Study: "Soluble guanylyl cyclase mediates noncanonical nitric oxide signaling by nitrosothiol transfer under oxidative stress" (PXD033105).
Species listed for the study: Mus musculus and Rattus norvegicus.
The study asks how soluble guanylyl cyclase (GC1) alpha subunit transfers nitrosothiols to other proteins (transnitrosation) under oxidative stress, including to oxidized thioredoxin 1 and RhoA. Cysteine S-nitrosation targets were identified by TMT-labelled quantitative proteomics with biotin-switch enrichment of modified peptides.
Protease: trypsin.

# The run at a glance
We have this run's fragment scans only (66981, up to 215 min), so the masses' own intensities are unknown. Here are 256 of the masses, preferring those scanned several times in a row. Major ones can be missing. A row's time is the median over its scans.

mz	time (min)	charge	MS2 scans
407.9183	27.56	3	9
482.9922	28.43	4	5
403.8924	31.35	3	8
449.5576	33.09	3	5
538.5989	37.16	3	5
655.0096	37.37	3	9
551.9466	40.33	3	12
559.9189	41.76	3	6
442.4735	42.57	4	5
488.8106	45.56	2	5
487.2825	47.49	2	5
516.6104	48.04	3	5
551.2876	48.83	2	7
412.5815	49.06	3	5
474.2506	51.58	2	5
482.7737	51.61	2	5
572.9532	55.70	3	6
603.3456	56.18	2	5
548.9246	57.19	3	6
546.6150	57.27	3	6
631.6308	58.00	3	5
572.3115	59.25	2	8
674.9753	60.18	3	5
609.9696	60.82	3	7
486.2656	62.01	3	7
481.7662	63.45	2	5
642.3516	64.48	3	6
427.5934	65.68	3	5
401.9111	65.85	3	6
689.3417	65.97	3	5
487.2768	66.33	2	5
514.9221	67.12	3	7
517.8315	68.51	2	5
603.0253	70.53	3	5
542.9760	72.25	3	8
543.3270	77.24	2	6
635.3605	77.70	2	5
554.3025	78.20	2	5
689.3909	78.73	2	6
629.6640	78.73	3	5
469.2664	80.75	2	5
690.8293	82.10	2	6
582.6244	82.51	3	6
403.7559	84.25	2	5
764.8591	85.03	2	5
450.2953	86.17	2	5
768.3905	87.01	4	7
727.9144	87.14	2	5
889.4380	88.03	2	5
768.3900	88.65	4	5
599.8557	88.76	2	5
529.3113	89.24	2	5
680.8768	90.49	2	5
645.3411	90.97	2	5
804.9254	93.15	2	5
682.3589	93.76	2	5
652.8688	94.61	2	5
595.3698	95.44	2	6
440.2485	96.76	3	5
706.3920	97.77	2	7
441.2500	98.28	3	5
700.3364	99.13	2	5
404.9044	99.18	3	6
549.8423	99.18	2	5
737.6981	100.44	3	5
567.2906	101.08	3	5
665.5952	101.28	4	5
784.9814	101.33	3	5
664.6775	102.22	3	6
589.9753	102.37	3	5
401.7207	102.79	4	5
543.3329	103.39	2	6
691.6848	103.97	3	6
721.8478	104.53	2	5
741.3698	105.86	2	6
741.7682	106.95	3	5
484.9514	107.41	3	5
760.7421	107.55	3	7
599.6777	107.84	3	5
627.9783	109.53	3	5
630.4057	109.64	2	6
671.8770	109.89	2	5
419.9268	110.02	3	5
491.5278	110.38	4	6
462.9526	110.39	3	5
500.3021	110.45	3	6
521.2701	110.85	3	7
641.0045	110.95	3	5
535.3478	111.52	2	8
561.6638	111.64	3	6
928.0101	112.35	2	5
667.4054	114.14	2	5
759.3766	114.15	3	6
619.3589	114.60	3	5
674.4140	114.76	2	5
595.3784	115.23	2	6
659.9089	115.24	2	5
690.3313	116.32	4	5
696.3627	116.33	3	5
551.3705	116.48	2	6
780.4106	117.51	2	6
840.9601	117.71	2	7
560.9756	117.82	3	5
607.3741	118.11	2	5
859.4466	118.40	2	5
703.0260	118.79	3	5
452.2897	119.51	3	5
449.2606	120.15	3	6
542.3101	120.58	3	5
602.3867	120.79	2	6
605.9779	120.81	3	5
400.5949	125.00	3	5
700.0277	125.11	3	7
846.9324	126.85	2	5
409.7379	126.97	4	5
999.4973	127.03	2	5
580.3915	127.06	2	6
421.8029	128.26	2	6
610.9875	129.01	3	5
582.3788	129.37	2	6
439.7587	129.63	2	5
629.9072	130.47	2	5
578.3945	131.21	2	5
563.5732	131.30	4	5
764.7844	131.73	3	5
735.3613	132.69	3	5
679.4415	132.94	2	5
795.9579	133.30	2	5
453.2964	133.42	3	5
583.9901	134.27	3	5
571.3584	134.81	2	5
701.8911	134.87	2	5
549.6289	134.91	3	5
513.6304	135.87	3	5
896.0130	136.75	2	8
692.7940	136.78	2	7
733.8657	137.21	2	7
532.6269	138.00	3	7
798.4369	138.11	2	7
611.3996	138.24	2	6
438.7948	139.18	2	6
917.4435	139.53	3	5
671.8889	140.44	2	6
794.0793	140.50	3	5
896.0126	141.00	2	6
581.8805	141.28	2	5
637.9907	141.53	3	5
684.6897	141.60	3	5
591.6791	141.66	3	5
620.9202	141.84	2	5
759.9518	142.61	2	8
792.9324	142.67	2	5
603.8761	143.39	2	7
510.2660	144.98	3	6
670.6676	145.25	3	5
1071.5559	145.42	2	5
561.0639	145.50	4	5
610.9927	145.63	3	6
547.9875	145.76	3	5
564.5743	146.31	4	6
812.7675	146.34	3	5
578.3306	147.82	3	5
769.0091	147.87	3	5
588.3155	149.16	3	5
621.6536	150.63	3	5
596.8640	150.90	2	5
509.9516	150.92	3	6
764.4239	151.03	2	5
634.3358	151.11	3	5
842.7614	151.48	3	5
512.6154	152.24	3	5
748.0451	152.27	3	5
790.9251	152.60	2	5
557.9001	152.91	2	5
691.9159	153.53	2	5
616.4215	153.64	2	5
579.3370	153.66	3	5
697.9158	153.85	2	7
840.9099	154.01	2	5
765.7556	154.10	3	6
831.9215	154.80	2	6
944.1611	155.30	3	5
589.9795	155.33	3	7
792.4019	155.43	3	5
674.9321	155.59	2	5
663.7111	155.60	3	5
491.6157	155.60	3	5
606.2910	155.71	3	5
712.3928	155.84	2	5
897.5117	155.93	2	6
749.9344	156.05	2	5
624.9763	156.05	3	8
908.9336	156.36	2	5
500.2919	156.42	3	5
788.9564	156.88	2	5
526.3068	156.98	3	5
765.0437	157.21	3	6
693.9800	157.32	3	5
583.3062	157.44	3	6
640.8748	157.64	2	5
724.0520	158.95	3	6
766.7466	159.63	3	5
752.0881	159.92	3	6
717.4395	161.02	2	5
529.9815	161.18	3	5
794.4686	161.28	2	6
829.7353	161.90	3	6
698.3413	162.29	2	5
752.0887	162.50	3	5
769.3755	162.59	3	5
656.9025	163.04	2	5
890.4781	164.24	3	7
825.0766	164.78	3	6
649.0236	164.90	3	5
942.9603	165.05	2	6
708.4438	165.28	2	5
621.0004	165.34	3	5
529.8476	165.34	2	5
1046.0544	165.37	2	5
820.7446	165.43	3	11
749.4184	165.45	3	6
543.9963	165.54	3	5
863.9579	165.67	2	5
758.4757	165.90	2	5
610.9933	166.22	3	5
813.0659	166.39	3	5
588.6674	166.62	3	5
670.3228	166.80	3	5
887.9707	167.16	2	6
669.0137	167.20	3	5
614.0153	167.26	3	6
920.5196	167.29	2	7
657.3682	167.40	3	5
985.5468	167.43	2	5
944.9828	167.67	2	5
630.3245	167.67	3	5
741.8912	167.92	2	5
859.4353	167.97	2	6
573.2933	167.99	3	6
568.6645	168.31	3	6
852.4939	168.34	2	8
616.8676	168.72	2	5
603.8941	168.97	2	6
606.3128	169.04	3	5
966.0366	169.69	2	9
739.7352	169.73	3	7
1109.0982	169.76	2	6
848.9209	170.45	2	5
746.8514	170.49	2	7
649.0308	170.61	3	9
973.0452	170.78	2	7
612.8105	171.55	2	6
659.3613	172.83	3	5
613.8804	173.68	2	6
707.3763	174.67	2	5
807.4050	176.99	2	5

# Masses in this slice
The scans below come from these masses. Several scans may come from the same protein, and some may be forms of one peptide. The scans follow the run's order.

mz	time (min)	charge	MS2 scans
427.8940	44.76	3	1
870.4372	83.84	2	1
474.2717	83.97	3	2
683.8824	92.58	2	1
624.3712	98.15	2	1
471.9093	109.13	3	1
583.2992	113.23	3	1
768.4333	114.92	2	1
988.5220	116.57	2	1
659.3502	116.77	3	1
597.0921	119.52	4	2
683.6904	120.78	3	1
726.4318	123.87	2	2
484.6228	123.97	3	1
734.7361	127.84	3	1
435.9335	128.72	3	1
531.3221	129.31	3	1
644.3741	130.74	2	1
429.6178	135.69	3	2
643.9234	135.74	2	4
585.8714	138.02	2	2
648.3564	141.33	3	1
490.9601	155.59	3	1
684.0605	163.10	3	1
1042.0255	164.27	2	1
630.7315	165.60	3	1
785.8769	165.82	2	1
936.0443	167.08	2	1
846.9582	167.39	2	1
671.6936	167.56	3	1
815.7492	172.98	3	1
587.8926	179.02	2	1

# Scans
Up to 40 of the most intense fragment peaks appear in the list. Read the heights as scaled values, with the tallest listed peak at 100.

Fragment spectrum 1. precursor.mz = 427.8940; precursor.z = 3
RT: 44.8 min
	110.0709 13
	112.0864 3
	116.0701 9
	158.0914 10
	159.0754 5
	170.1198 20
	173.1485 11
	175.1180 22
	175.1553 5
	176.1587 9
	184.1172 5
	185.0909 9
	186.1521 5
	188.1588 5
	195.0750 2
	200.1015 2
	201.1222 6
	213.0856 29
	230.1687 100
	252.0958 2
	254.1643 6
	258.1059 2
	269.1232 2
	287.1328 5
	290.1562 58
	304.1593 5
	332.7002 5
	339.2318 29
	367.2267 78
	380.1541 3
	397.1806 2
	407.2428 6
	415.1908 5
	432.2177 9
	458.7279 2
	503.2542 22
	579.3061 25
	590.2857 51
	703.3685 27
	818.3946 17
Proposed sequence: (+229.16)-HPDISAQER (0.99)
Labelled peaks: {"y1+": 175.1180, "y2+": 304.1593, "y3+": 432.2177, "y4+": 503.2542, "y5+": 590.2857, "y6+": 703.3685, "y7+": 818.3946, "b1+": 367.2267, "b1++": 184.1172, "b3+": 579.3061, "b3++": 290.1562, "y1-NH3+": 158.0914, "y2-NH3+": 287.1328, "y3-NH3+": 415.1908, "a1+": 339.2318, "int(SA)": 159.0754, "int(PD-CO)": 185.0909, "int(AQ)": 200.1015, "int(IS)": 201.1222, "int(PD)": 213.0856, "int(QE)": 258.1059, "H immonium": 110.0709, "R-NH3 immonium": 112.0864, "tag ion": 230.1687}

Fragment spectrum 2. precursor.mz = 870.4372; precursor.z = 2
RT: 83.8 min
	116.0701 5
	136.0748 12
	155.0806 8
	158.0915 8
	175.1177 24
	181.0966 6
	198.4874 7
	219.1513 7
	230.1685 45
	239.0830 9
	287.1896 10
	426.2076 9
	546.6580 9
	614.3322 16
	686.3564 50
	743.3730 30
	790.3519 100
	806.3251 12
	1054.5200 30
Proposed sequence: (+229.16)-GPTEEPVDATAPGNR (0.90)
Labelled peaks: {"y1+": 175.1177, "y7+": 686.3564, "b1+": 287.1896, "b4+": 614.3322, "b5+": 743.3730, "b8+": 1054.5200, "y1-NH3+": 158.0915, "y4-NH3+": 426.2076, "int(PG)": 155.0806, "tag ion": 230.1685}

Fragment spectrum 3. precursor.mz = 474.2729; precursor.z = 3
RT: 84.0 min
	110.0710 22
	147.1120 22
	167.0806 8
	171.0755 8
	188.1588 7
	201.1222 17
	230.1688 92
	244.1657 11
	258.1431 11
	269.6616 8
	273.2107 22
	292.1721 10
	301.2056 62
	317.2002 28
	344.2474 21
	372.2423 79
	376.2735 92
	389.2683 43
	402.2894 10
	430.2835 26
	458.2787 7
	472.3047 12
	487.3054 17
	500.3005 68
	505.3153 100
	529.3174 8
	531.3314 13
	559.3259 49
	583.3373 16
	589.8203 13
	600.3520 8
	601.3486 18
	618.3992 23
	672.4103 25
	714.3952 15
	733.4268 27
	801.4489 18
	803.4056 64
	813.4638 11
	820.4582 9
Proposed sequence: (+229.16)-AAQTSDLEK(+229.16) (0.99)
Labelled peaks: {"y1+": 376.2735, "y2+": 505.3153, "y3+": 618.3992, "y4+": 733.4268, "y5+": 820.4582, "b1+": 301.2056, "b2+": 372.2423, "b3+": 500.3005, "b4+": 601.3486, "b6+": 803.4056, "y2-H2O+": 487.3054, "b4-H2O+": 583.3373, "a1+": 273.2107, "a2+": 344.2474, "a3+": 472.3047, "tag ion": 230.1688}

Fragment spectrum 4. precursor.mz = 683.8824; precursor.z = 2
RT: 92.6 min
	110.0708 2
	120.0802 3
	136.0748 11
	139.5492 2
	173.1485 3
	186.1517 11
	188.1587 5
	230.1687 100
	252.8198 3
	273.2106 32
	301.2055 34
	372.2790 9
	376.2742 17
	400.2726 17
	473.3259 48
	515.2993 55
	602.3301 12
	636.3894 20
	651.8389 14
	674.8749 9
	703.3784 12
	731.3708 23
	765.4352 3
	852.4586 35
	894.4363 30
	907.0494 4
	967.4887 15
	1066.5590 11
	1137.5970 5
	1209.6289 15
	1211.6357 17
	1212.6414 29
Proposed sequence: (+229.16)-AVDSEYPK(+229.16) (0.99)
Labelled peaks: {"y1+": 376.2742, "y2+": 473.3259, "y3+": 636.3894, "y4+": 765.4352, "y5+": 852.4586, "y6+": 967.4887, "y7+": 1066.5590, "b1+": 301.2055, "b2+": 400.2726, "b3+": 515.2993, "b4+": 602.3301, "b5+": 731.3708, "b6+": 894.4363, "a1+": 273.2106, "a2+": 372.2790, "a5+": 703.3784, "p-H2O++": 674.8749, "Y immonium": 136.0748, "tag ion": 230.1687}

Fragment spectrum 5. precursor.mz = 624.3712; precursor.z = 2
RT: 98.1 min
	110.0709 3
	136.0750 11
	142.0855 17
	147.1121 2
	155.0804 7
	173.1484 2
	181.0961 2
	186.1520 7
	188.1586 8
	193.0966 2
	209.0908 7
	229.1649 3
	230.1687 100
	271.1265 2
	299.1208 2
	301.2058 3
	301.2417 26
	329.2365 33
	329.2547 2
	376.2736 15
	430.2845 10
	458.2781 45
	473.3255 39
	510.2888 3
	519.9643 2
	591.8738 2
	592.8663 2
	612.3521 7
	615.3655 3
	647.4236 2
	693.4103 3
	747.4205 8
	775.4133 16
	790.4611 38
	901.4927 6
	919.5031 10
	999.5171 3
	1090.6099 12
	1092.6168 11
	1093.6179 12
Proposed sequence: (+229.16)-VEPGYPK(+229.16) (0.99)
Labelled peaks: {"y1+": 376.2736, "y2+": 473.3255, "y4+": 693.4103, "y5+": 790.4611, "y6+": 919.5031, "b1+": 329.2365, "b2+": 458.2781, "b4+": 612.3521, "b5+": 775.4133, "y6-H2O+": 901.4927, "a1+": 301.2417, "a2+": 430.2845, "a5+": 747.4205, "p-H2O++": 615.3655, "int(PG)": 155.0804, "Y immonium": 136.0750, "tag ion": 230.1687}

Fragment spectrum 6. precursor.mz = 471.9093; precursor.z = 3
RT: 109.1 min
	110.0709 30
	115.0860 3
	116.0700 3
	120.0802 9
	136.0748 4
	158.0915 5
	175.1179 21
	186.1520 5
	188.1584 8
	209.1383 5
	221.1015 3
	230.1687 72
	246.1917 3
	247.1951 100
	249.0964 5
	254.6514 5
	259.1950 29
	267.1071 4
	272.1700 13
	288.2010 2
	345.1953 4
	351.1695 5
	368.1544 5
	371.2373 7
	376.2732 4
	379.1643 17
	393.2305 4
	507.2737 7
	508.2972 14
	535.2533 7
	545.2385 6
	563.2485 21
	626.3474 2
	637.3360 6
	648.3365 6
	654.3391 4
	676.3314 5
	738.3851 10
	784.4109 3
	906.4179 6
Proposed sequence: (+229.16)-C(+45.99)PSITEHVPR (0.99)
Labelled peaks: {"y1+": 175.1179, "y2+": 272.1700, "y3+": 371.2373, "y4+": 508.2972, "y4++": 254.6514, "y5+": 637.3360, "y6+": 738.3851, "b1+": 379.1643, "b3+": 563.2485, "b4+": 676.3314, "b6+": 906.4179, "y1-NH3+": 158.0915, "b3-H2O+": 545.2385, "a1+": 351.1695, "a3+": 535.2533, "a4+": 648.3365, "int(TEH)": 368.1544, "H immonium": 110.0709, "tag ion": 230.1687}

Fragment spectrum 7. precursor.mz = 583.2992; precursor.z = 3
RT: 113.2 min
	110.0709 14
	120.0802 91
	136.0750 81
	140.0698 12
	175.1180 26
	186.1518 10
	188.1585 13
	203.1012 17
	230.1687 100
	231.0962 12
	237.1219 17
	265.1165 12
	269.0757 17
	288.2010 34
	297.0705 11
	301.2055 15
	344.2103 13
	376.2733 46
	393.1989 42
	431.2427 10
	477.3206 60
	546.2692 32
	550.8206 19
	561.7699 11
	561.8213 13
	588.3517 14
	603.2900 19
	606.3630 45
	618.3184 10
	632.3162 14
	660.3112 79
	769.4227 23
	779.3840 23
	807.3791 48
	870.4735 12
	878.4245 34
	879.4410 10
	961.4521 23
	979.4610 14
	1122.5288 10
Proposed sequence: (+229.16)-NSDGGFATYETK(+229.16) (0.99)
Labelled peaks: {"y1+": 376.2733, "y2+": 477.3206, "y3+": 606.3630, "y4+": 769.4227, "y5+": 870.4735, "b1+": 344.2103, "b2+": 431.2427, "b3+": 546.2692, "b4+": 603.2900, "b5+": 660.3112, "b6+": 807.3791, "b8+": 979.4610, "y3-H2O+": 588.3517, "b8-H2O+": 961.4521, "a5+": 632.3162, "a6+": 779.3840, "int(ET-CO)": 203.1012, "int(ET)": 231.0962, "int(TY-CO)": 237.1219, "int(TY)": 265.1165, "F immonium": 120.0802, "Y immonium": 136.0750, "tag ion": 230.1687}

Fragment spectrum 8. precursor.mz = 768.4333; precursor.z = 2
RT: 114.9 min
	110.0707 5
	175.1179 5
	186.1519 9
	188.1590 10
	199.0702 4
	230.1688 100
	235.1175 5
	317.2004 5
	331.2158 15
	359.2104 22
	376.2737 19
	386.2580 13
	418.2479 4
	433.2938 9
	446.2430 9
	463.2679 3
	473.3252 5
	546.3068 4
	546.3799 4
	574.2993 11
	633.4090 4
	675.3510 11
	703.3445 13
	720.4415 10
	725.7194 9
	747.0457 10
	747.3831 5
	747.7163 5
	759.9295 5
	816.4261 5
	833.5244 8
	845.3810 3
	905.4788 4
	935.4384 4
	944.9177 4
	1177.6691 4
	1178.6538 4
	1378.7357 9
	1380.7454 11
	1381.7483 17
Proposed sequence: (+229.16)-ESQELSSLGK(+229.16) (0.99)
Labelled peaks: {"y1+": 376.2737, "y2+": 433.2938, "y3+": 546.3799, "y4+": 633.4090, "y5+": 720.4415, "y6+": 833.5244, "b1+": 359.2104, "b2+": 446.2430, "b3+": 574.2993, "b4+": 703.3445, "b5+": 816.4261, "a1+": 331.2158, "a2+": 418.2479, "a3+": 546.3068, "a4+": 675.3510, "tag ion": 230.1688}

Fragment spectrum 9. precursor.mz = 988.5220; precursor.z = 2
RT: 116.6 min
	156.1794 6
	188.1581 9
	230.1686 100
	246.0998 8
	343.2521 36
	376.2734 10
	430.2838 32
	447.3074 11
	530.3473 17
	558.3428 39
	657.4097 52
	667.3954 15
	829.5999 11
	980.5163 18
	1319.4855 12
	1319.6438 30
Proposed sequence: (+229.16)-LSQVPDNNPDYQK(+229.16) (0.99)
Labelled peaks: {"y1+": 376.2734, "y3+": 667.3954, "y9+": 1319.6438, "b1+": 343.2521, "b2+": 430.2838, "b3+": 558.3428, "b4+": 657.4097, "a3+": 530.3473, "tag ion": 230.1686}

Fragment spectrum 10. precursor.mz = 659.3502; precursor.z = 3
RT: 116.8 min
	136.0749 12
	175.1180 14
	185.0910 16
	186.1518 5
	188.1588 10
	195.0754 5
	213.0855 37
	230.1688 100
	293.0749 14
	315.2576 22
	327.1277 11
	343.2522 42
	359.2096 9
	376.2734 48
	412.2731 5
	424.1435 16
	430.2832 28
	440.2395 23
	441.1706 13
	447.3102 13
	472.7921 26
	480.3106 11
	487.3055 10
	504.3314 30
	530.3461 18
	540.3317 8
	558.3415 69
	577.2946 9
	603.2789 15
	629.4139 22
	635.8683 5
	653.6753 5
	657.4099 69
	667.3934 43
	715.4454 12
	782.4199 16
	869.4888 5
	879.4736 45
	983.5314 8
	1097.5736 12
The same neutral mass as scan 9, at another charge and at about the same time. The peaks in common include scan 9's b1+, b2+, b3+, b4+, y1+ and y3+.
Proposed sequence: (+229.16)-LSQVPDNNPDYQK(+229.16) (0.99)
Labelled peaks: {"y1+": 376.2734, "y2+": 504.3314, "y3+": 667.3934, "y4+": 782.4199, "y5+": 879.4736, "y5++": 440.2395, "b1+": 343.2522, "b2+": 430.2832, "b3+": 558.3415, "b4+": 657.4099, "b6+": 869.4888, "b7+": 983.5314, "b8+": 1097.5736, "y2-NH3+": 487.3055, "y8-NH3++": 603.2789, "b2-H2O+": 412.2731, "b3-H2O+": 540.3317, "a1+": 315.2576, "a3+": 530.3461, "a4+": 629.4139, "p-NH3+++": 653.6753, "int(PD-CO)": 185.0910, "int(PD)": 213.0855, "int(PDN)": 327.1277, "int(PDNN)": 441.1706, "Y immonium": 136.0749, "tag ion": 230.1688}

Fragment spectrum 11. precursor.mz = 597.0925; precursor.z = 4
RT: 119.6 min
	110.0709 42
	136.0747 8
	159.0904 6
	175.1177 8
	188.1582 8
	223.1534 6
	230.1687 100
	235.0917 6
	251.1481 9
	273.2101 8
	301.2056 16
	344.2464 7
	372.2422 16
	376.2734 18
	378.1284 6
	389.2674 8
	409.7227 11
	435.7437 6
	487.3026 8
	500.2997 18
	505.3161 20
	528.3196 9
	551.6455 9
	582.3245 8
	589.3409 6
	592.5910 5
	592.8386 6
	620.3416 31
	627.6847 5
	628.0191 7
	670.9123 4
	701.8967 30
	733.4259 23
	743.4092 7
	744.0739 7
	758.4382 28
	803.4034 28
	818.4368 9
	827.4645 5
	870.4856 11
Relative to scan 3, this peptide measures about 964.54 Da heavier. The peaks in common include scan 3's b1+, b2+, b3+, b6+, y1+ and y2+.
Proposed sequence: (+229.16)-AAQTSDLEK(+229.16)IHLDEK(+229.16) (0.99)
Labelled peaks: {"y1+": 376.2734, "y2+": 505.3161, "y3+": 620.3416, "y4+": 733.4259, "y5+": 870.4856, "y5++": 435.7437, "y7++": 670.9123, "y9+++": 528.3196, "b1+": 301.2056, "b2+": 372.2422, "b3+": 500.2997, "b6+": 803.4034, "b9++": 701.8967, "b10++": 758.4382, "b11+++": 551.6455, "b12+++": 589.3409, "b13+++": 627.6847, "y2-H2O+": 487.3026, "a1+": 273.2101, "a2+": 344.2464, "p-H2O++++": 592.5910, "p-NH3++++": 592.8386, "int(IH-CO)": 223.1534, "int(IH)": 251.1481, "H immonium": 110.0709, "tag ion": 230.1687, "b13+++ isotope": 628.0191}

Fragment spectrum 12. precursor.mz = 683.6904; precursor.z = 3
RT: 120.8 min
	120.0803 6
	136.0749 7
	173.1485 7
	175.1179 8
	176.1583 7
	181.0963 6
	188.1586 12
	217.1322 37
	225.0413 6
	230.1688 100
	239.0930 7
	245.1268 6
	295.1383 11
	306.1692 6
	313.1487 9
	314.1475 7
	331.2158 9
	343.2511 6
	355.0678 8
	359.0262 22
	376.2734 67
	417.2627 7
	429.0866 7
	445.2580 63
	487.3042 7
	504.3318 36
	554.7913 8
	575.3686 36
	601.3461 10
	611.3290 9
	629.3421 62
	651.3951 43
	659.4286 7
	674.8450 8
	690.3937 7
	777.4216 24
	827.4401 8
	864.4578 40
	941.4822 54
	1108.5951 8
Proposed sequence: (+229.16)-TNPSPTNPFSSDAQK(+229.16) (0.99)
Labelled peaks: {"y1+": 376.2734, "y2+": 504.3318, "y3+": 575.3686, "y4+": 690.3937, "y5+": 777.4216, "y6+": 864.4578, "y8++": 554.7913, "b1+": 331.2158, "b2+": 445.2580, "b4+": 629.3421, "b6+": 827.4401, "b7+": 941.4822, "y2-NH3+": 487.3042, "b4-H2O+": 611.3290, "a2+": 417.2627, "a4+": 601.3461, "int(PF-CO)": 217.1322, "int(PF)": 245.1268, "int(PTN-H2O)": 295.1383, "int(PTN)": 313.1487, "F immonium": 120.0803, "tag ion": 230.1688}

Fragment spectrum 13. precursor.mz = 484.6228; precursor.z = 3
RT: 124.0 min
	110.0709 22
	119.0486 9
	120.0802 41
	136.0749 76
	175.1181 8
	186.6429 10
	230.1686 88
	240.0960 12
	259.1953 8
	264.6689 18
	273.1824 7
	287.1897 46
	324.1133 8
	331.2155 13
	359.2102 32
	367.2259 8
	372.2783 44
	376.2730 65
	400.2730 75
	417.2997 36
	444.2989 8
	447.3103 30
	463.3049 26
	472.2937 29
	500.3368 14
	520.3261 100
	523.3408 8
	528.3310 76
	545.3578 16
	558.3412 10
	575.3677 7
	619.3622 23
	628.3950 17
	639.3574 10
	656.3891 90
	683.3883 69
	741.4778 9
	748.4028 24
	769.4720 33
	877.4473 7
Proposed sequence: (+229.16)-GIQQLYGSK(+229.16) (0.99)
Labelled peaks: {"y1+": 376.2730, "y2+": 463.3049, "y3+": 520.3261, "y4+": 683.3883, "b1+": 287.1897, "b2+": 400.2730, "b3+": 528.3310, "b4+": 656.3891, "b5+": 769.4720, "b4-NH3+": 639.3574, "a1+": 259.1953, "a2+": 372.2783, "a3+": 500.3368, "a4+": 628.3950, "a5+": 741.4778, "Y immonium": 136.0749, "tag ion": 230.1686}

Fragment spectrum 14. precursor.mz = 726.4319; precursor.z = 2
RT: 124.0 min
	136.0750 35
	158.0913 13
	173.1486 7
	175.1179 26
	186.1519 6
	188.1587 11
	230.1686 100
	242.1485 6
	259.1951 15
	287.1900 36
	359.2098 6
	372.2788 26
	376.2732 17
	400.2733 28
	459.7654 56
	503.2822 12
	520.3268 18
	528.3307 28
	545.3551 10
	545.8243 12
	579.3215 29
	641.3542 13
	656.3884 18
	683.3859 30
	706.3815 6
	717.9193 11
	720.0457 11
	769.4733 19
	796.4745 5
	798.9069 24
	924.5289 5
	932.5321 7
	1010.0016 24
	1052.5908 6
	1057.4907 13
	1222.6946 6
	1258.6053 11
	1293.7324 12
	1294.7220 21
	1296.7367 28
Same neutral mass as scan 13, in a different charge state and at about the same time. The peaks in common include that scan's b1+, b2+, b3+, b4+, b5+, y1+, y3+ and y4+.
Proposed sequence: (+229.16)-GIQQLYGSK(+229.16) (0.99)
Labelled peaks: {"y1+": 376.2732, "y3+": 520.3268, "y4+": 683.3859, "y5+": 796.4745, "y6+": 924.5289, "y7+": 1052.5908, "b1+": 287.1900, "b2+": 400.2733, "b3+": 528.3307, "b4+": 656.3884, "b5+": 769.4733, "b6+": 932.5321, "a1+": 259.1951, "a2+": 372.2788, "p-NH3++": 717.9193, "Y immonium": 136.0750, "tag ion": 230.1686}

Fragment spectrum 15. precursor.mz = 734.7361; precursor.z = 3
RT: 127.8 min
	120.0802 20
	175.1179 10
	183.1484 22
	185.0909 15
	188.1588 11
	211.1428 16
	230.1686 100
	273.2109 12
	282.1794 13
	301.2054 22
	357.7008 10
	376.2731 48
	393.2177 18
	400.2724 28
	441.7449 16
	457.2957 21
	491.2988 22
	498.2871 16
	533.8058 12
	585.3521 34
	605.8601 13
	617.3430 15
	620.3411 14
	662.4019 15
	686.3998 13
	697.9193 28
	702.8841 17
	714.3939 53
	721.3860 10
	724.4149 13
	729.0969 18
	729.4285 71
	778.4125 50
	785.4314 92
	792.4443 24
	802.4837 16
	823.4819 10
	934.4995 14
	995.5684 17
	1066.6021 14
Proposed sequence: (+229.16)-AVGQEAPLATTGVGTEDK(+229.16) (0.99)
Labelled peaks: {"y1+": 376.2731, "y2+": 491.2988, "y3+": 620.3411, "y4+": 721.3860, "y5+": 778.4125, "y7+": 934.4995, "b1+": 301.2054, "b2+": 400.2724, "b3+": 457.2957, "b4+": 585.3521, "b5+": 714.3939, "b6+": 785.4314, "b8+": 995.5684, "b9+": 1066.6021, "a1+": 273.2109, "a5+": 686.3998, "int(PL-CO)": 183.1484, "int(PL)": 211.1428, "int(APL)": 282.1794, "tag ion": 230.1686}

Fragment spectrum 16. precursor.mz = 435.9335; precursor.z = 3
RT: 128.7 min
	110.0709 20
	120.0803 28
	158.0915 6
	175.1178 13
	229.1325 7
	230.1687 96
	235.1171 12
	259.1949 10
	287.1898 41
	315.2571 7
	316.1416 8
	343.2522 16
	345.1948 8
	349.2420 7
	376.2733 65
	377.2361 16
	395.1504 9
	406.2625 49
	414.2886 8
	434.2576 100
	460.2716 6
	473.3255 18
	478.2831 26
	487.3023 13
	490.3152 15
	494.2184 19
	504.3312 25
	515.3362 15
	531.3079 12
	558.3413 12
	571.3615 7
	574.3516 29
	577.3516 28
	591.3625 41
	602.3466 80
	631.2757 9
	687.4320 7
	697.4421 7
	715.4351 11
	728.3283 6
Proposed sequence: (+229.16)-GFPALSQK(+229.16) (0.99)
Labelled peaks: {"y1+": 376.2733, "y2+": 504.3312, "y3+": 591.3625, "b1+": 287.1898, "b2+": 434.2576, "b3+": 531.3079, "b4+": 602.3466, "b5+": 715.4351, "y2-NH3+": 487.3023, "a1+": 259.1949, "a2+": 406.2625, "a4+": 574.3516, "a5+": 687.4320, "F immonium": 120.0803, "tag ion": 230.1687}

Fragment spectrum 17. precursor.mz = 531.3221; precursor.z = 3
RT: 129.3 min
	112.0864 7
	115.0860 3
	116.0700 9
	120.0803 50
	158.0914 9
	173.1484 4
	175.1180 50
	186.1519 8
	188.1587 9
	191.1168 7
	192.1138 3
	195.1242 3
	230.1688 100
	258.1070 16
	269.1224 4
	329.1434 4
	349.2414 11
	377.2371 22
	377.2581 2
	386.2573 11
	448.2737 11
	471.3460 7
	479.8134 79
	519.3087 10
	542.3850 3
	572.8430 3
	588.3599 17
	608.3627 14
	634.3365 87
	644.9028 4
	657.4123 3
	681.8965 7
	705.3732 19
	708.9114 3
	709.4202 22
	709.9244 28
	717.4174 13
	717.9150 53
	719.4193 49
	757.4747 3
Proposed sequence: (+229.16)-FAADAIK(+229.16)LER (0.99)
Labelled peaks: {"y1+": 175.1180, "y6++": 479.8134, "y8++": 572.8430, "y9++": 608.3627, "b1+": 377.2371, "b2+": 448.2737, "b3+": 519.3087, "b4+": 634.3365, "b5+": 705.3732, "b7++": 588.3599, "b8++": 644.9028, "b9++": 709.4202, "y1-NH3+": 158.0914, "y4-NH3+": 757.4747, "a1+": 349.2414, "int(AAD)": 258.1070, "int(AADA)": 329.1434, "int(IK(+229.16))": 471.3460, "int(AIK(+229.16))": 542.3850, "int(DAIK(+229.16))": 657.4123, "R-NH3 immonium": 112.0864, "F immonium": 120.0803, "tag ion": 230.1688, "b9++ isotope": 709.9244}

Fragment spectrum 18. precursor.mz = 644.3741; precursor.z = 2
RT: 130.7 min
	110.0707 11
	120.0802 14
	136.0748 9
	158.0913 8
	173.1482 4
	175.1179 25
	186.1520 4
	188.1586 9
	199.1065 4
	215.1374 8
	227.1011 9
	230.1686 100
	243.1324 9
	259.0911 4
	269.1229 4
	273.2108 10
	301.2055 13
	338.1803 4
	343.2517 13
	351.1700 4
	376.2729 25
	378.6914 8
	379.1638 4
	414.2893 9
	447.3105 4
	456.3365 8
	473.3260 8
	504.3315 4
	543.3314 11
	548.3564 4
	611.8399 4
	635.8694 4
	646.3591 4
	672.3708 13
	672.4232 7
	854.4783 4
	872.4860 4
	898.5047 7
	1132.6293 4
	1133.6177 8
Proposed sequence: (+229.16)-ALEEISLQR (0.99)
Labelled peaks: {"y1+": 175.1179, "b1+": 301.2055, "b2+": 414.2893, "b3+": 543.3314, "b4+": 672.3708, "b6+": 872.4860, "y1-NH3+": 158.0913, "b6-H2O+": 854.4783, "a1+": 273.2108, "tag ion": 230.1686}

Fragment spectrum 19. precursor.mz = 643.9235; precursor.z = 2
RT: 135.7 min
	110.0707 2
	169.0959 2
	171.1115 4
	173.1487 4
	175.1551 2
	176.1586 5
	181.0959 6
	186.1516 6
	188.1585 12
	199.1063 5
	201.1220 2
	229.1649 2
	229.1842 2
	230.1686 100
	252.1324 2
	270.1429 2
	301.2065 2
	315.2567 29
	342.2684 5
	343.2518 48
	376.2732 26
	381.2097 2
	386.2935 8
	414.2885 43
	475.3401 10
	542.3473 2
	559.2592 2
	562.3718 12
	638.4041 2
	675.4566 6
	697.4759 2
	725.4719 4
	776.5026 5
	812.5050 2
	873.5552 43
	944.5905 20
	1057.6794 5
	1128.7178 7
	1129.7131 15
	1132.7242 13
Proposed sequence: (+229.16)-LAPTLSVK(+229.16) (0.99)
Labelled peaks: {"y1+": 376.2732, "y2+": 475.3401, "y3+": 562.3718, "y4+": 675.4566, "y5+": 776.5026, "y6+": 873.5552, "y7+": 944.5905, "b1+": 343.2518, "b2+": 414.2885, "b5+": 725.4719, "b6+": 812.5050, "a1+": 315.2567, "a2+": 386.2935, "a5+": 697.4759, "int(AP)": 169.0959, "int(PT-CO)": 171.1115, "int(PT-H2O)": 181.0959, "int(PT)": 199.1063, "int(LS)": 201.1220, "int(APT-H2O)": 252.1324, "int(APT)": 270.1429, "tag ion": 230.1686}

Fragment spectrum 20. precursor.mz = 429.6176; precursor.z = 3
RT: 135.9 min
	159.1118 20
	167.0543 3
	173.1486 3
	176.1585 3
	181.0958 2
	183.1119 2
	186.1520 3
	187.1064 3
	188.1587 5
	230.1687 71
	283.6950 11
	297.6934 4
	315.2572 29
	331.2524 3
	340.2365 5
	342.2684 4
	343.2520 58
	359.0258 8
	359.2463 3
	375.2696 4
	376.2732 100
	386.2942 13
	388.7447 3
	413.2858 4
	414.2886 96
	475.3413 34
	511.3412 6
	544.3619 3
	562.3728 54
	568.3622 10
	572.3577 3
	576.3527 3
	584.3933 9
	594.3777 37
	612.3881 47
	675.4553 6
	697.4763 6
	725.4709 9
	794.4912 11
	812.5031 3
The same neutral mass as scan 19, at another charge and at about the same time. Recurring here: scan 19's b1+, b2+, b5+, b6+, y1+, y2+, y3+ and y4+.
Proposed sequence: (+229.16)-LAPTLSVK(+229.16) (0.99)
Labelled peaks: {"y1+": 376.2732, "y2+": 475.3413, "y3+": 562.3728, "y4+": 675.4553, "b1+": 343.2520, "b2+": 414.2886, "b3+": 511.3412, "b4+": 612.3881, "b5+": 725.4709, "b6+": 812.5031, "y1-NH3+": 359.2463, "y3-H2O+": 544.3619, "b4-H2O+": 594.3777, "b6-H2O+": 794.4912, "a1+": 315.2572, "a2+": 386.2942, "a4+": 584.3933, "a5+": 697.4763, "int(SV-CO)": 159.1118, "int(SV)": 187.1064, "tag ion": 230.1687}

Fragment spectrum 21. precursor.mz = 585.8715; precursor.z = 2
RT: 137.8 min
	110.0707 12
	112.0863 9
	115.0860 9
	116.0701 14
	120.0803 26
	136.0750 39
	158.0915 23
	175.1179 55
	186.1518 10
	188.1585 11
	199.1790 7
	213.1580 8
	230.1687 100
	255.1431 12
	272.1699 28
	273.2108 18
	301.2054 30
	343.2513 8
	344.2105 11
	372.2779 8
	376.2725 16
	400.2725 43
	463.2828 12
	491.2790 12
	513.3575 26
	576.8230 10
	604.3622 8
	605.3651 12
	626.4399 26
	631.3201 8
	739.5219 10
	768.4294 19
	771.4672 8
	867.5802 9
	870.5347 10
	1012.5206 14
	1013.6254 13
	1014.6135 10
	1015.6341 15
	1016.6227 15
Proposed sequence: (+229.16)-AVLLLQER (0.99)
Labelled peaks: {"y1+": 175.1179, "y6+": 771.4672, "y7+": 870.5347, "b1+": 301.2054, "b2+": 400.2725, "b3+": 513.3575, "b4+": 626.4399, "b5+": 739.5219, "b6+": 867.5802, "y1-NH3+": 158.0915, "a1+": 273.2108, "a2+": 372.2779, "R-NH3 immonium": 112.0863, "tag ion": 230.1687}

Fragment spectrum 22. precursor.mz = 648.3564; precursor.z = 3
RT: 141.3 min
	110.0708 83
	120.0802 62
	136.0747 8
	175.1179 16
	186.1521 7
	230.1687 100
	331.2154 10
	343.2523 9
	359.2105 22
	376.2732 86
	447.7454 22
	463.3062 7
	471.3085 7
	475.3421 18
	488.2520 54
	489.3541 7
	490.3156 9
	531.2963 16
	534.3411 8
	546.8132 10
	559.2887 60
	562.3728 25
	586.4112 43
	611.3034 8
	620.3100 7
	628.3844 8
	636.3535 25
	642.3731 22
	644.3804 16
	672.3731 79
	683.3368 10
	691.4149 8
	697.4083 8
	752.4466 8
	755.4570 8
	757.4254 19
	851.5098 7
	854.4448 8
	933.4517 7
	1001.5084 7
Proposed sequence: (+229.16)-EEAIPPSLGEESVK(+229.16) (0.90)
Labelled peaks: {"y1+": 376.2732, "y2+": 475.3421, "y3+": 562.3728, "y4+": 691.4149, "y10++": 636.3535, "b1+": 359.2105, "b2+": 488.2520, "b3+": 559.2887, "b4+": 672.3731, "a1+": 331.2154, "a3+": 531.2963, "a4+": 644.3804, "tag ion": 230.1687}

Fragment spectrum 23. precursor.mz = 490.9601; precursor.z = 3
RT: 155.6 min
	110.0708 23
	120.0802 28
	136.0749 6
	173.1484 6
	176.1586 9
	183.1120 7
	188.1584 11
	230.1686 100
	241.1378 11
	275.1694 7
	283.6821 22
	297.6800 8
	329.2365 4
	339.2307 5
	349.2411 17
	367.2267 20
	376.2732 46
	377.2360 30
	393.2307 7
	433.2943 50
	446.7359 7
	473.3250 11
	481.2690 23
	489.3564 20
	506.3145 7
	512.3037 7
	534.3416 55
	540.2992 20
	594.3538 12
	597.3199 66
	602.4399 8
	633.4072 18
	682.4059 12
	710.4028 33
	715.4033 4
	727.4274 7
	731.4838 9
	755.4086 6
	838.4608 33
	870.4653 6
Proposed sequence: (+229.16)-FYGLQVTGK(+229.16) (0.99)
Labelled peaks: {"y1+": 376.2732, "y2+": 433.2943, "y3+": 534.3416, "y4+": 633.4072, "b1+": 377.2360, "b2+": 540.2992, "b3+": 597.3199, "b4+": 710.4028, "b5+": 838.4608, "a1+": 349.2411, "a2+": 512.3037, "a4+": 682.4059, "F immonium": 120.0802, "Y immonium": 136.0749, "tag ion": 230.1686}

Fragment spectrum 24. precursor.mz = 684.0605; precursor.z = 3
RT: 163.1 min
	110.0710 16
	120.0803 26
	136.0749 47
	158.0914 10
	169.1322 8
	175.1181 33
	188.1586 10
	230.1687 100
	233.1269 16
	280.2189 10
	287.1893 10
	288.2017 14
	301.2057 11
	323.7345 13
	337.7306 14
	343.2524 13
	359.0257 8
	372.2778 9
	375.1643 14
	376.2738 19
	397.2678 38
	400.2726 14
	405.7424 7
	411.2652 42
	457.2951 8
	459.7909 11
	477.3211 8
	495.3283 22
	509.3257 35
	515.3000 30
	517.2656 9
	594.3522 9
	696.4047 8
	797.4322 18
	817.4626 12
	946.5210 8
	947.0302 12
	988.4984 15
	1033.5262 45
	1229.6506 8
Proposed sequence: (+229.16)-K(+229.16)SFPVPYNLEELR (0.99)
Labelled peaks: {"y1+": 175.1181, "y2+": 288.2017, "y8+": 1033.5262, "y8++": 517.2656, "y10+": 1229.6506, "b2++": 337.7306, "b3++": 411.2652, "b4++": 459.7909, "b5++": 509.3257, "b8++": 696.4047, "b10++": 817.4626, "y1-NH3+": 158.0914, "int(PYN)": 375.1643, "F immonium": 120.0803, "Y immonium": 136.0749, "tag ion": 230.1687}

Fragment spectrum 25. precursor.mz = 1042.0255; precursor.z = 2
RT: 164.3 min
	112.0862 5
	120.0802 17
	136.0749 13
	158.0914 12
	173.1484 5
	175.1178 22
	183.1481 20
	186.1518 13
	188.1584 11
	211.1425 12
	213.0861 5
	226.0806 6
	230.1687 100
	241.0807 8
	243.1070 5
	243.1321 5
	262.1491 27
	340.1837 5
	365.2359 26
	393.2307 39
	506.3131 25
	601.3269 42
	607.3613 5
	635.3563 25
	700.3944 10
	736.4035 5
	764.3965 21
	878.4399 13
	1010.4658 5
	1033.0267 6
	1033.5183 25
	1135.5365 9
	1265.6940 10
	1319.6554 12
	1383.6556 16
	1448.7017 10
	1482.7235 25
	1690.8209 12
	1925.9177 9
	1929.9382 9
Proposed sequence: (+229.16)-YLEENQETFVPLESR (0.99)
Labelled peaks: {"y1+": 175.1178, "y2+": 262.1491, "y5+": 601.3269, "y6+": 700.3944, "y11+": 1319.6554, "y12+": 1448.7017, "y14+": 1690.8209, "b1+": 393.2307, "b2+": 506.3131, "b3+": 635.3563, "b4+": 764.3965, "b5+": 878.4399, "b7+": 1135.5365, "b9+": 1383.6556, "b10+": 1482.7235, "y1-NH3+": 158.0914, "a1+": 365.2359, "a3+": 607.3613, "a4+": 736.4035, "p-H2O++": 1033.0267, "p-NH3++": 1033.5183, "int(PL-CO)": 183.1481, "int(PL)": 211.1425, "int(NQ)": 243.1070, "int(LE)": 243.1321, "int(PLE)": 340.1837, "R-NH3 immonium": 112.0862, "F immonium": 120.0802, "Y immonium": 136.0749, "tag ion": 230.1687}

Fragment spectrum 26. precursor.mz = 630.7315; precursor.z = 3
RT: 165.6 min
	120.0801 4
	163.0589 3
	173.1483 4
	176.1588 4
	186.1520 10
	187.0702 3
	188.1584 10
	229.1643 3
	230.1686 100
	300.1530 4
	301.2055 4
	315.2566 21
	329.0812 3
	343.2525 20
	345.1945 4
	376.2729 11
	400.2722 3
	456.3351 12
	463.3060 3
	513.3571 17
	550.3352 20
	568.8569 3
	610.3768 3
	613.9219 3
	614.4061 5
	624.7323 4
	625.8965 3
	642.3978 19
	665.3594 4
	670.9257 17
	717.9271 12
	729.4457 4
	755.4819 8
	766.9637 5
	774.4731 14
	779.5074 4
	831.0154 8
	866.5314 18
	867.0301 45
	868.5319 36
Proposed sequence: (+229.16)-LLGELLK(+229.16)DSSK(+229.16) (0.99)
Labelled peaks: {"y1+": 376.2729, "y2+": 463.3060, "y3+": 550.3352, "y4+": 665.3594, "y9++": 717.9271, "y10++": 774.4731, "b1+": 343.2525, "b2+": 456.3351, "b3+": 513.3571, "b4+": 642.3978, "b5+": 755.4819, "b8++": 670.9257, "a1+": 315.2566, "a4+": 614.4061, "p-H2O+++": 624.7323, "int(LGE)": 300.1530, "tag ion": 230.1686}

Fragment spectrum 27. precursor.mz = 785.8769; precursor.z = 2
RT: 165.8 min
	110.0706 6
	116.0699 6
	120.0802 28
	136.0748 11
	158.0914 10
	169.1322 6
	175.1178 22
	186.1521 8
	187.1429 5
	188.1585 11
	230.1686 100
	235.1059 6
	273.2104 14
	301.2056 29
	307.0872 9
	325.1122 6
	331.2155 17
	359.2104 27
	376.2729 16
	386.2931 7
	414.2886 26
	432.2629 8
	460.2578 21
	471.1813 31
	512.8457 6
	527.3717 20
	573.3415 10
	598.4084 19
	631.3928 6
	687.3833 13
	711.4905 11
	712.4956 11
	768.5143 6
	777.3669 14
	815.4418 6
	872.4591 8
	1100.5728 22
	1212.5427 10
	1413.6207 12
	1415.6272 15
Proposed sequence: (+229.16)-ETLNQGLDFC(+45.99)R (0.99)
Labelled peaks: {"y1+": 175.1178, "y3+": 471.1813, "y10+": 1212.5427, "b1+": 359.2104, "b2+": 460.2578, "b3+": 573.3415, "b4+": 687.3833, "b5+": 815.4418, "b6+": 872.4591, "b8+": 1100.5728, "y1-NH3+": 158.0914, "y2-NH3+": 307.0872, "a1+": 331.2155, "a2+": 432.2629, "p-NH3++": 777.3669, "F immonium": 120.0802, "tag ion": 230.1686}

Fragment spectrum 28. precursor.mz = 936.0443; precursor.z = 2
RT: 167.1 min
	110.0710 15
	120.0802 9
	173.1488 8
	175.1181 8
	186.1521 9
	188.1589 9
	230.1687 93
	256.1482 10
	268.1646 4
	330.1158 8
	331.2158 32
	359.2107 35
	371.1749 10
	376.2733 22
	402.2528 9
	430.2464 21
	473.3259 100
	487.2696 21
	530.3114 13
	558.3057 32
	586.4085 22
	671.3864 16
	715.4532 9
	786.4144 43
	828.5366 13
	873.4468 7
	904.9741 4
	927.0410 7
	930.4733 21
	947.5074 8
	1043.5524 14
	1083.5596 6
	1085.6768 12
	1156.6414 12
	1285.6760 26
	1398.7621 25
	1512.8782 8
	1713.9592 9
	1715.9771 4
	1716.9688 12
Proposed sequence: (+229.16)-EAGALDSGILELPK(+229.16) (0.99)
Labelled peaks: {"y1+": 376.2733, "y2+": 473.3259, "y3+": 586.4085, "y4+": 715.4532, "y5+": 828.5366, "y8+": 1085.6768, "y13+": 1512.8782, "b1+": 359.2107, "b2+": 430.2464, "b3+": 487.2696, "b4+": 558.3057, "b5+": 671.3864, "b6+": 786.4144, "b7+": 873.4468, "b8+": 930.4733, "b9+": 1043.5524, "b10+": 1156.6414, "b11+": 1285.6760, "b12+": 1398.7621, "a1+": 331.2158, "a2+": 402.2528, "a4+": 530.3114, "p-H2O++": 927.0410, "tag ion": 230.1687}

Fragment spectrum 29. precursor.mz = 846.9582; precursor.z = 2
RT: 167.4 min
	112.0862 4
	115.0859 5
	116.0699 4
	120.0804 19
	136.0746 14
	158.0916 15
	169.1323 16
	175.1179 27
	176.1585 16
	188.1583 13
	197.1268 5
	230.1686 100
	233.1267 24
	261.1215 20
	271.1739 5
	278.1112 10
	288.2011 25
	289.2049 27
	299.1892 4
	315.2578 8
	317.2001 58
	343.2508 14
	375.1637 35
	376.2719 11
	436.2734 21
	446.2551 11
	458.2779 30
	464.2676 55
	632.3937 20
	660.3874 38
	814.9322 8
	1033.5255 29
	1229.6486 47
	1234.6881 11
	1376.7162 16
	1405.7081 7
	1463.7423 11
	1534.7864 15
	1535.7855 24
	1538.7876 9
Relative to scan 24, the neutral mass is about 357.26 Da lighter. The peaks in common include scan 24's y1+, y2+, y8+ and y10+.
Proposed sequence: (+229.16)-SFPVPYNLEELR (0.90)
Labelled peaks: {"y1+": 175.1179, "y2+": 288.2011, "y8+": 1033.5255, "y10+": 1229.6486, "y11+": 1376.7162, "b1+": 317.2001, "b2+": 464.2676, "b4+": 660.3874, "b10+": 1405.7081, "y1-NH3+": 158.0916, "y2-NH3+": 271.1739, "b2-H2O+": 446.2551, "a1+": 289.2049, "a2+": 436.2734, "a4+": 632.3937, "int(PV-CO)": 169.1323, "int(PV)": 197.1268, "int(PY-CO)": 233.1267, "int(PY)": 261.1215, "int(YN)": 278.1112, "int(PYN)": 375.1637, "R-NH3 immonium": 112.0862, "F immonium": 120.0804, "Y immonium": 136.0746, "tag ion": 230.1686}

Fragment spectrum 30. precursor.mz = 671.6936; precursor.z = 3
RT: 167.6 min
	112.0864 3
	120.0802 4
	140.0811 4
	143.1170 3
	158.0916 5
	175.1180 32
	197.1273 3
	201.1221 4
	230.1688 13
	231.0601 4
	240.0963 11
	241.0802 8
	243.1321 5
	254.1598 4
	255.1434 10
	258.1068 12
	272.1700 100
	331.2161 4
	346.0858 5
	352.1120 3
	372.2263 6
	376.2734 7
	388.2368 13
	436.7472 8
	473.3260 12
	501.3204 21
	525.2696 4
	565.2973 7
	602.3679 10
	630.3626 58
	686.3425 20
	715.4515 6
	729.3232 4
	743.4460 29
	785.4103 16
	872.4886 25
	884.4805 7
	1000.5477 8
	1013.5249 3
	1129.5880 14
Proposed sequence: (+229.16)-TGLELEQEVVGLEDPR (0.99)
Labelled peaks: {"y1+": 175.1180, "y2+": 272.1700, "y6+": 686.3425, "y7+": 785.4103, "y8+": 884.4805, "y9+": 1013.5249, "b1+": 331.2161, "b2+": 388.2368, "b3+": 501.3204, "b4+": 630.3626, "b5+": 743.4460, "b6+": 872.4886, "b7+": 1000.5477, "b8+": 1129.5880, "y1-NH3+": 158.0916, "y2-H2O+": 254.1598, "y2-NH3+": 255.1434, "a3+": 473.3260, "a4+": 602.3679, "a5+": 715.4515, "int(EQ-H2O)": 240.0963, "int(LE)": 243.1321, "int(EQ)": 258.1068, "R-NH3 immonium": 112.0864, "tag ion": 230.1688}

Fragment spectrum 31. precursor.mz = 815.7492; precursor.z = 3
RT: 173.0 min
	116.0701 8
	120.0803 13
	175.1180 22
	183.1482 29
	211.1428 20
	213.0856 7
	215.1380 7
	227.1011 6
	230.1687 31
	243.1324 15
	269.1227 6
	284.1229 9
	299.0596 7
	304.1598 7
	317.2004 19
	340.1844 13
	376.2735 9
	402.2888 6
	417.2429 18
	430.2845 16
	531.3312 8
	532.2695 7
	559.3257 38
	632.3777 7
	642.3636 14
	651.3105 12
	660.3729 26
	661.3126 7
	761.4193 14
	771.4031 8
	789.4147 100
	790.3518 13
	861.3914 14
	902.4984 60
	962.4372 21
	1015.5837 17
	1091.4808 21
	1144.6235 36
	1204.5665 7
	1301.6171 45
Proposed sequence: (+229.16)-SLETEIIEPLETAEEDLER (0.99)
Labelled peaks: {"y1+": 175.1180, "y2+": 304.1598, "y3+": 417.2429, "y4+": 532.2695, "y5+": 661.3126, "y6+": 790.3518, "y7+": 861.3914, "y8+": 962.4372, "y9+": 1091.4808, "y10+": 1204.5665, "y11+": 1301.6171, "y11++": 651.3105, "b1+": 317.2004, "b2+": 430.2845, "b3+": 559.3257, "b4+": 660.3729, "b5+": 789.4147, "b6+": 902.4984, "b7+": 1015.5837, "b8+": 1144.6235, "b4-H2O+": 642.3636, "b5-H2O+": 771.4031, "a2+": 402.2888, "a3+": 531.3312, "a4+": 632.3777, "a5+": 761.4193, "int(PL-CO)": 183.1482, "int(PL)": 211.1428, "int(LE-CO)": 215.1380, "int(EP)": 227.1011, "int(LE)": 243.1324, "int(IEP)": 340.1844, "tag ion": 230.1687}

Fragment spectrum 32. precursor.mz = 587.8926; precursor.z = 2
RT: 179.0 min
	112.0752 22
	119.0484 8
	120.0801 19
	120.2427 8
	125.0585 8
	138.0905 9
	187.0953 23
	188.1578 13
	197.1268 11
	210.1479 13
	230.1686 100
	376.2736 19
Proposed sequence: no reliable match

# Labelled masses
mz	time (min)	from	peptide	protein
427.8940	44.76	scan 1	(+229.16)-HPDISAQER	Lss
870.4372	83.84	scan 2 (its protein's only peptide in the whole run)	(+229.16)-GPTEEPVDATAPGNR	Sdhaf1 (rests on one peptide)
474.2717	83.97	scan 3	(+229.16)-AAQTSDLEK(+229.16)	Taldo1
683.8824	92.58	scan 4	(+229.16)-AVDSEYPK(+229.16)	Mmp14
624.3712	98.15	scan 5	(+229.16)-VEPGYPK(+229.16)	Mmp14
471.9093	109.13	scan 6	(+229.16)-C(+45.99)PSITEHVPR	Lss
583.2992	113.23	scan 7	(+229.16)-NSDGGFATYETK(+229.16)	Lss
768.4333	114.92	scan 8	(+229.16)-ESQELSSLGK(+229.16)	Nes
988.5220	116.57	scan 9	(+229.16)-LSQVPDNNPDYQK(+229.16)	Lss
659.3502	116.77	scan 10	(+229.16)-LSQVPDNNPDYQK(+229.16)	Lss
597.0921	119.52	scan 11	(+229.16)-AAQTSDLEK(+229.16)IHLDEK(+229.16)	Taldo1
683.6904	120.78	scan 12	(+229.16)-TNPSPTNPFSSDAQK(+229.16)	Numb
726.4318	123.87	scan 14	(+229.16)-GIQQLYGSK(+229.16)	Mmp14
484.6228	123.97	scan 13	(+229.16)-GIQQLYGSK(+229.16)	Mmp14
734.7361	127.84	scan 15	(+229.16)-AVGQEAPLATTGVGTEDK(+229.16)	Nes
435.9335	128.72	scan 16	(+229.16)-GFPALSQK(+229.16)	Numb (or a close relative)
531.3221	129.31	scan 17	(+229.16)-FAADAIK(+229.16)LER	Taldo1
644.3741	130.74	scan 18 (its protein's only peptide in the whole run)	(+229.16)-ALEEISLQR	Lgr4 (rests on one peptide)
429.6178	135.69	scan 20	(+229.16)-LAPTLSVK(+229.16)	Taldo1
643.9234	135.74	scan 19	(+229.16)-LAPTLSVK(+229.16)	Taldo1
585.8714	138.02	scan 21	(+229.16)-AVLLLQER	Lss
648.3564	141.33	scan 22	(+229.16)-EEAIPPSLGEESVK(+229.16)	Nes
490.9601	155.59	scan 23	(+229.16)-FYGLQVTGK(+229.16)	Mmp14
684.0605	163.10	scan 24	(+229.16)-K(+229.16)SFPVPYNLEELR	Ugt1a6
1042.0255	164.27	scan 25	(+229.16)-YLEENQETFVPLESR	Nes
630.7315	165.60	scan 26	(+229.16)-LLGELLK(+229.16)DSSK(+229.16)	Taldo1
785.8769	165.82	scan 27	(+229.16)-ETLNQGLDFC(+45.99)R	Lss
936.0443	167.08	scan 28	(+229.16)-EAGALDSGILELPK(+229.16)	Nes
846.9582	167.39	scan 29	(+229.16)-SFPVPYNLEELR	Ugt1a6
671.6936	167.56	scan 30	(+229.16)-TGLELEQEVVGLEDPR	Nes
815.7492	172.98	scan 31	(+229.16)-SLETEIIEPLETAEEDLER	Nes
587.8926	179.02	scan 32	unknown	-

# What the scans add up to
- Scans 1, 6, 7, 9, 10, 21 and 27: 6 peptides of Lanosterol synthase (Lss, P48450, Rattus norvegicus). These scans cover residues 421-433, 464-481, 496-507, 559-569 and 665-673 of its 733 residues.
- Scans 3, 11, 17, 19, 20 and 26: 5 peptides of Transaldolase (Taldo1, Q9EQS0, Rattus norvegicus). These scans cover residues 259-292 and 315-324 of its 337 residues.
- Scans 4, 5, 13, 14 and 23: 4 peptides of Matrix metalloproteinase-14 (Mmp14, Q10739, Rattus norvegicus). These scans cover residues 71-79, 278-286, 444-451 and 493-499 of its 582 residues.
- Scans 8, 15, 22, 25, 28, 30 and 31: 7 peptides of Nestin (Nes, P21263, Rattus norvegicus). These scans cover residues 882-896, 1145-1163, 1210-1219, 1272-1289, 1381-1396, 1401-1414 and 1430-1443 of its 1893 residues.
- Scans 12 and 16: 2 peptides of Protein numb homolog (Numb, Q2LC84, Rattus norvegicus). These scans cover residues 278-285 and 632-646 of its 652 residues. 1 of the peptides could also come from a close relative.
- Scans 24 and 29: 2 peptides of UDP-glucuronosyltransferase 1A6 (Ugt1a6, P08430, Rattus norvegicus). These scans cover residues 75-87 of its 529 residues.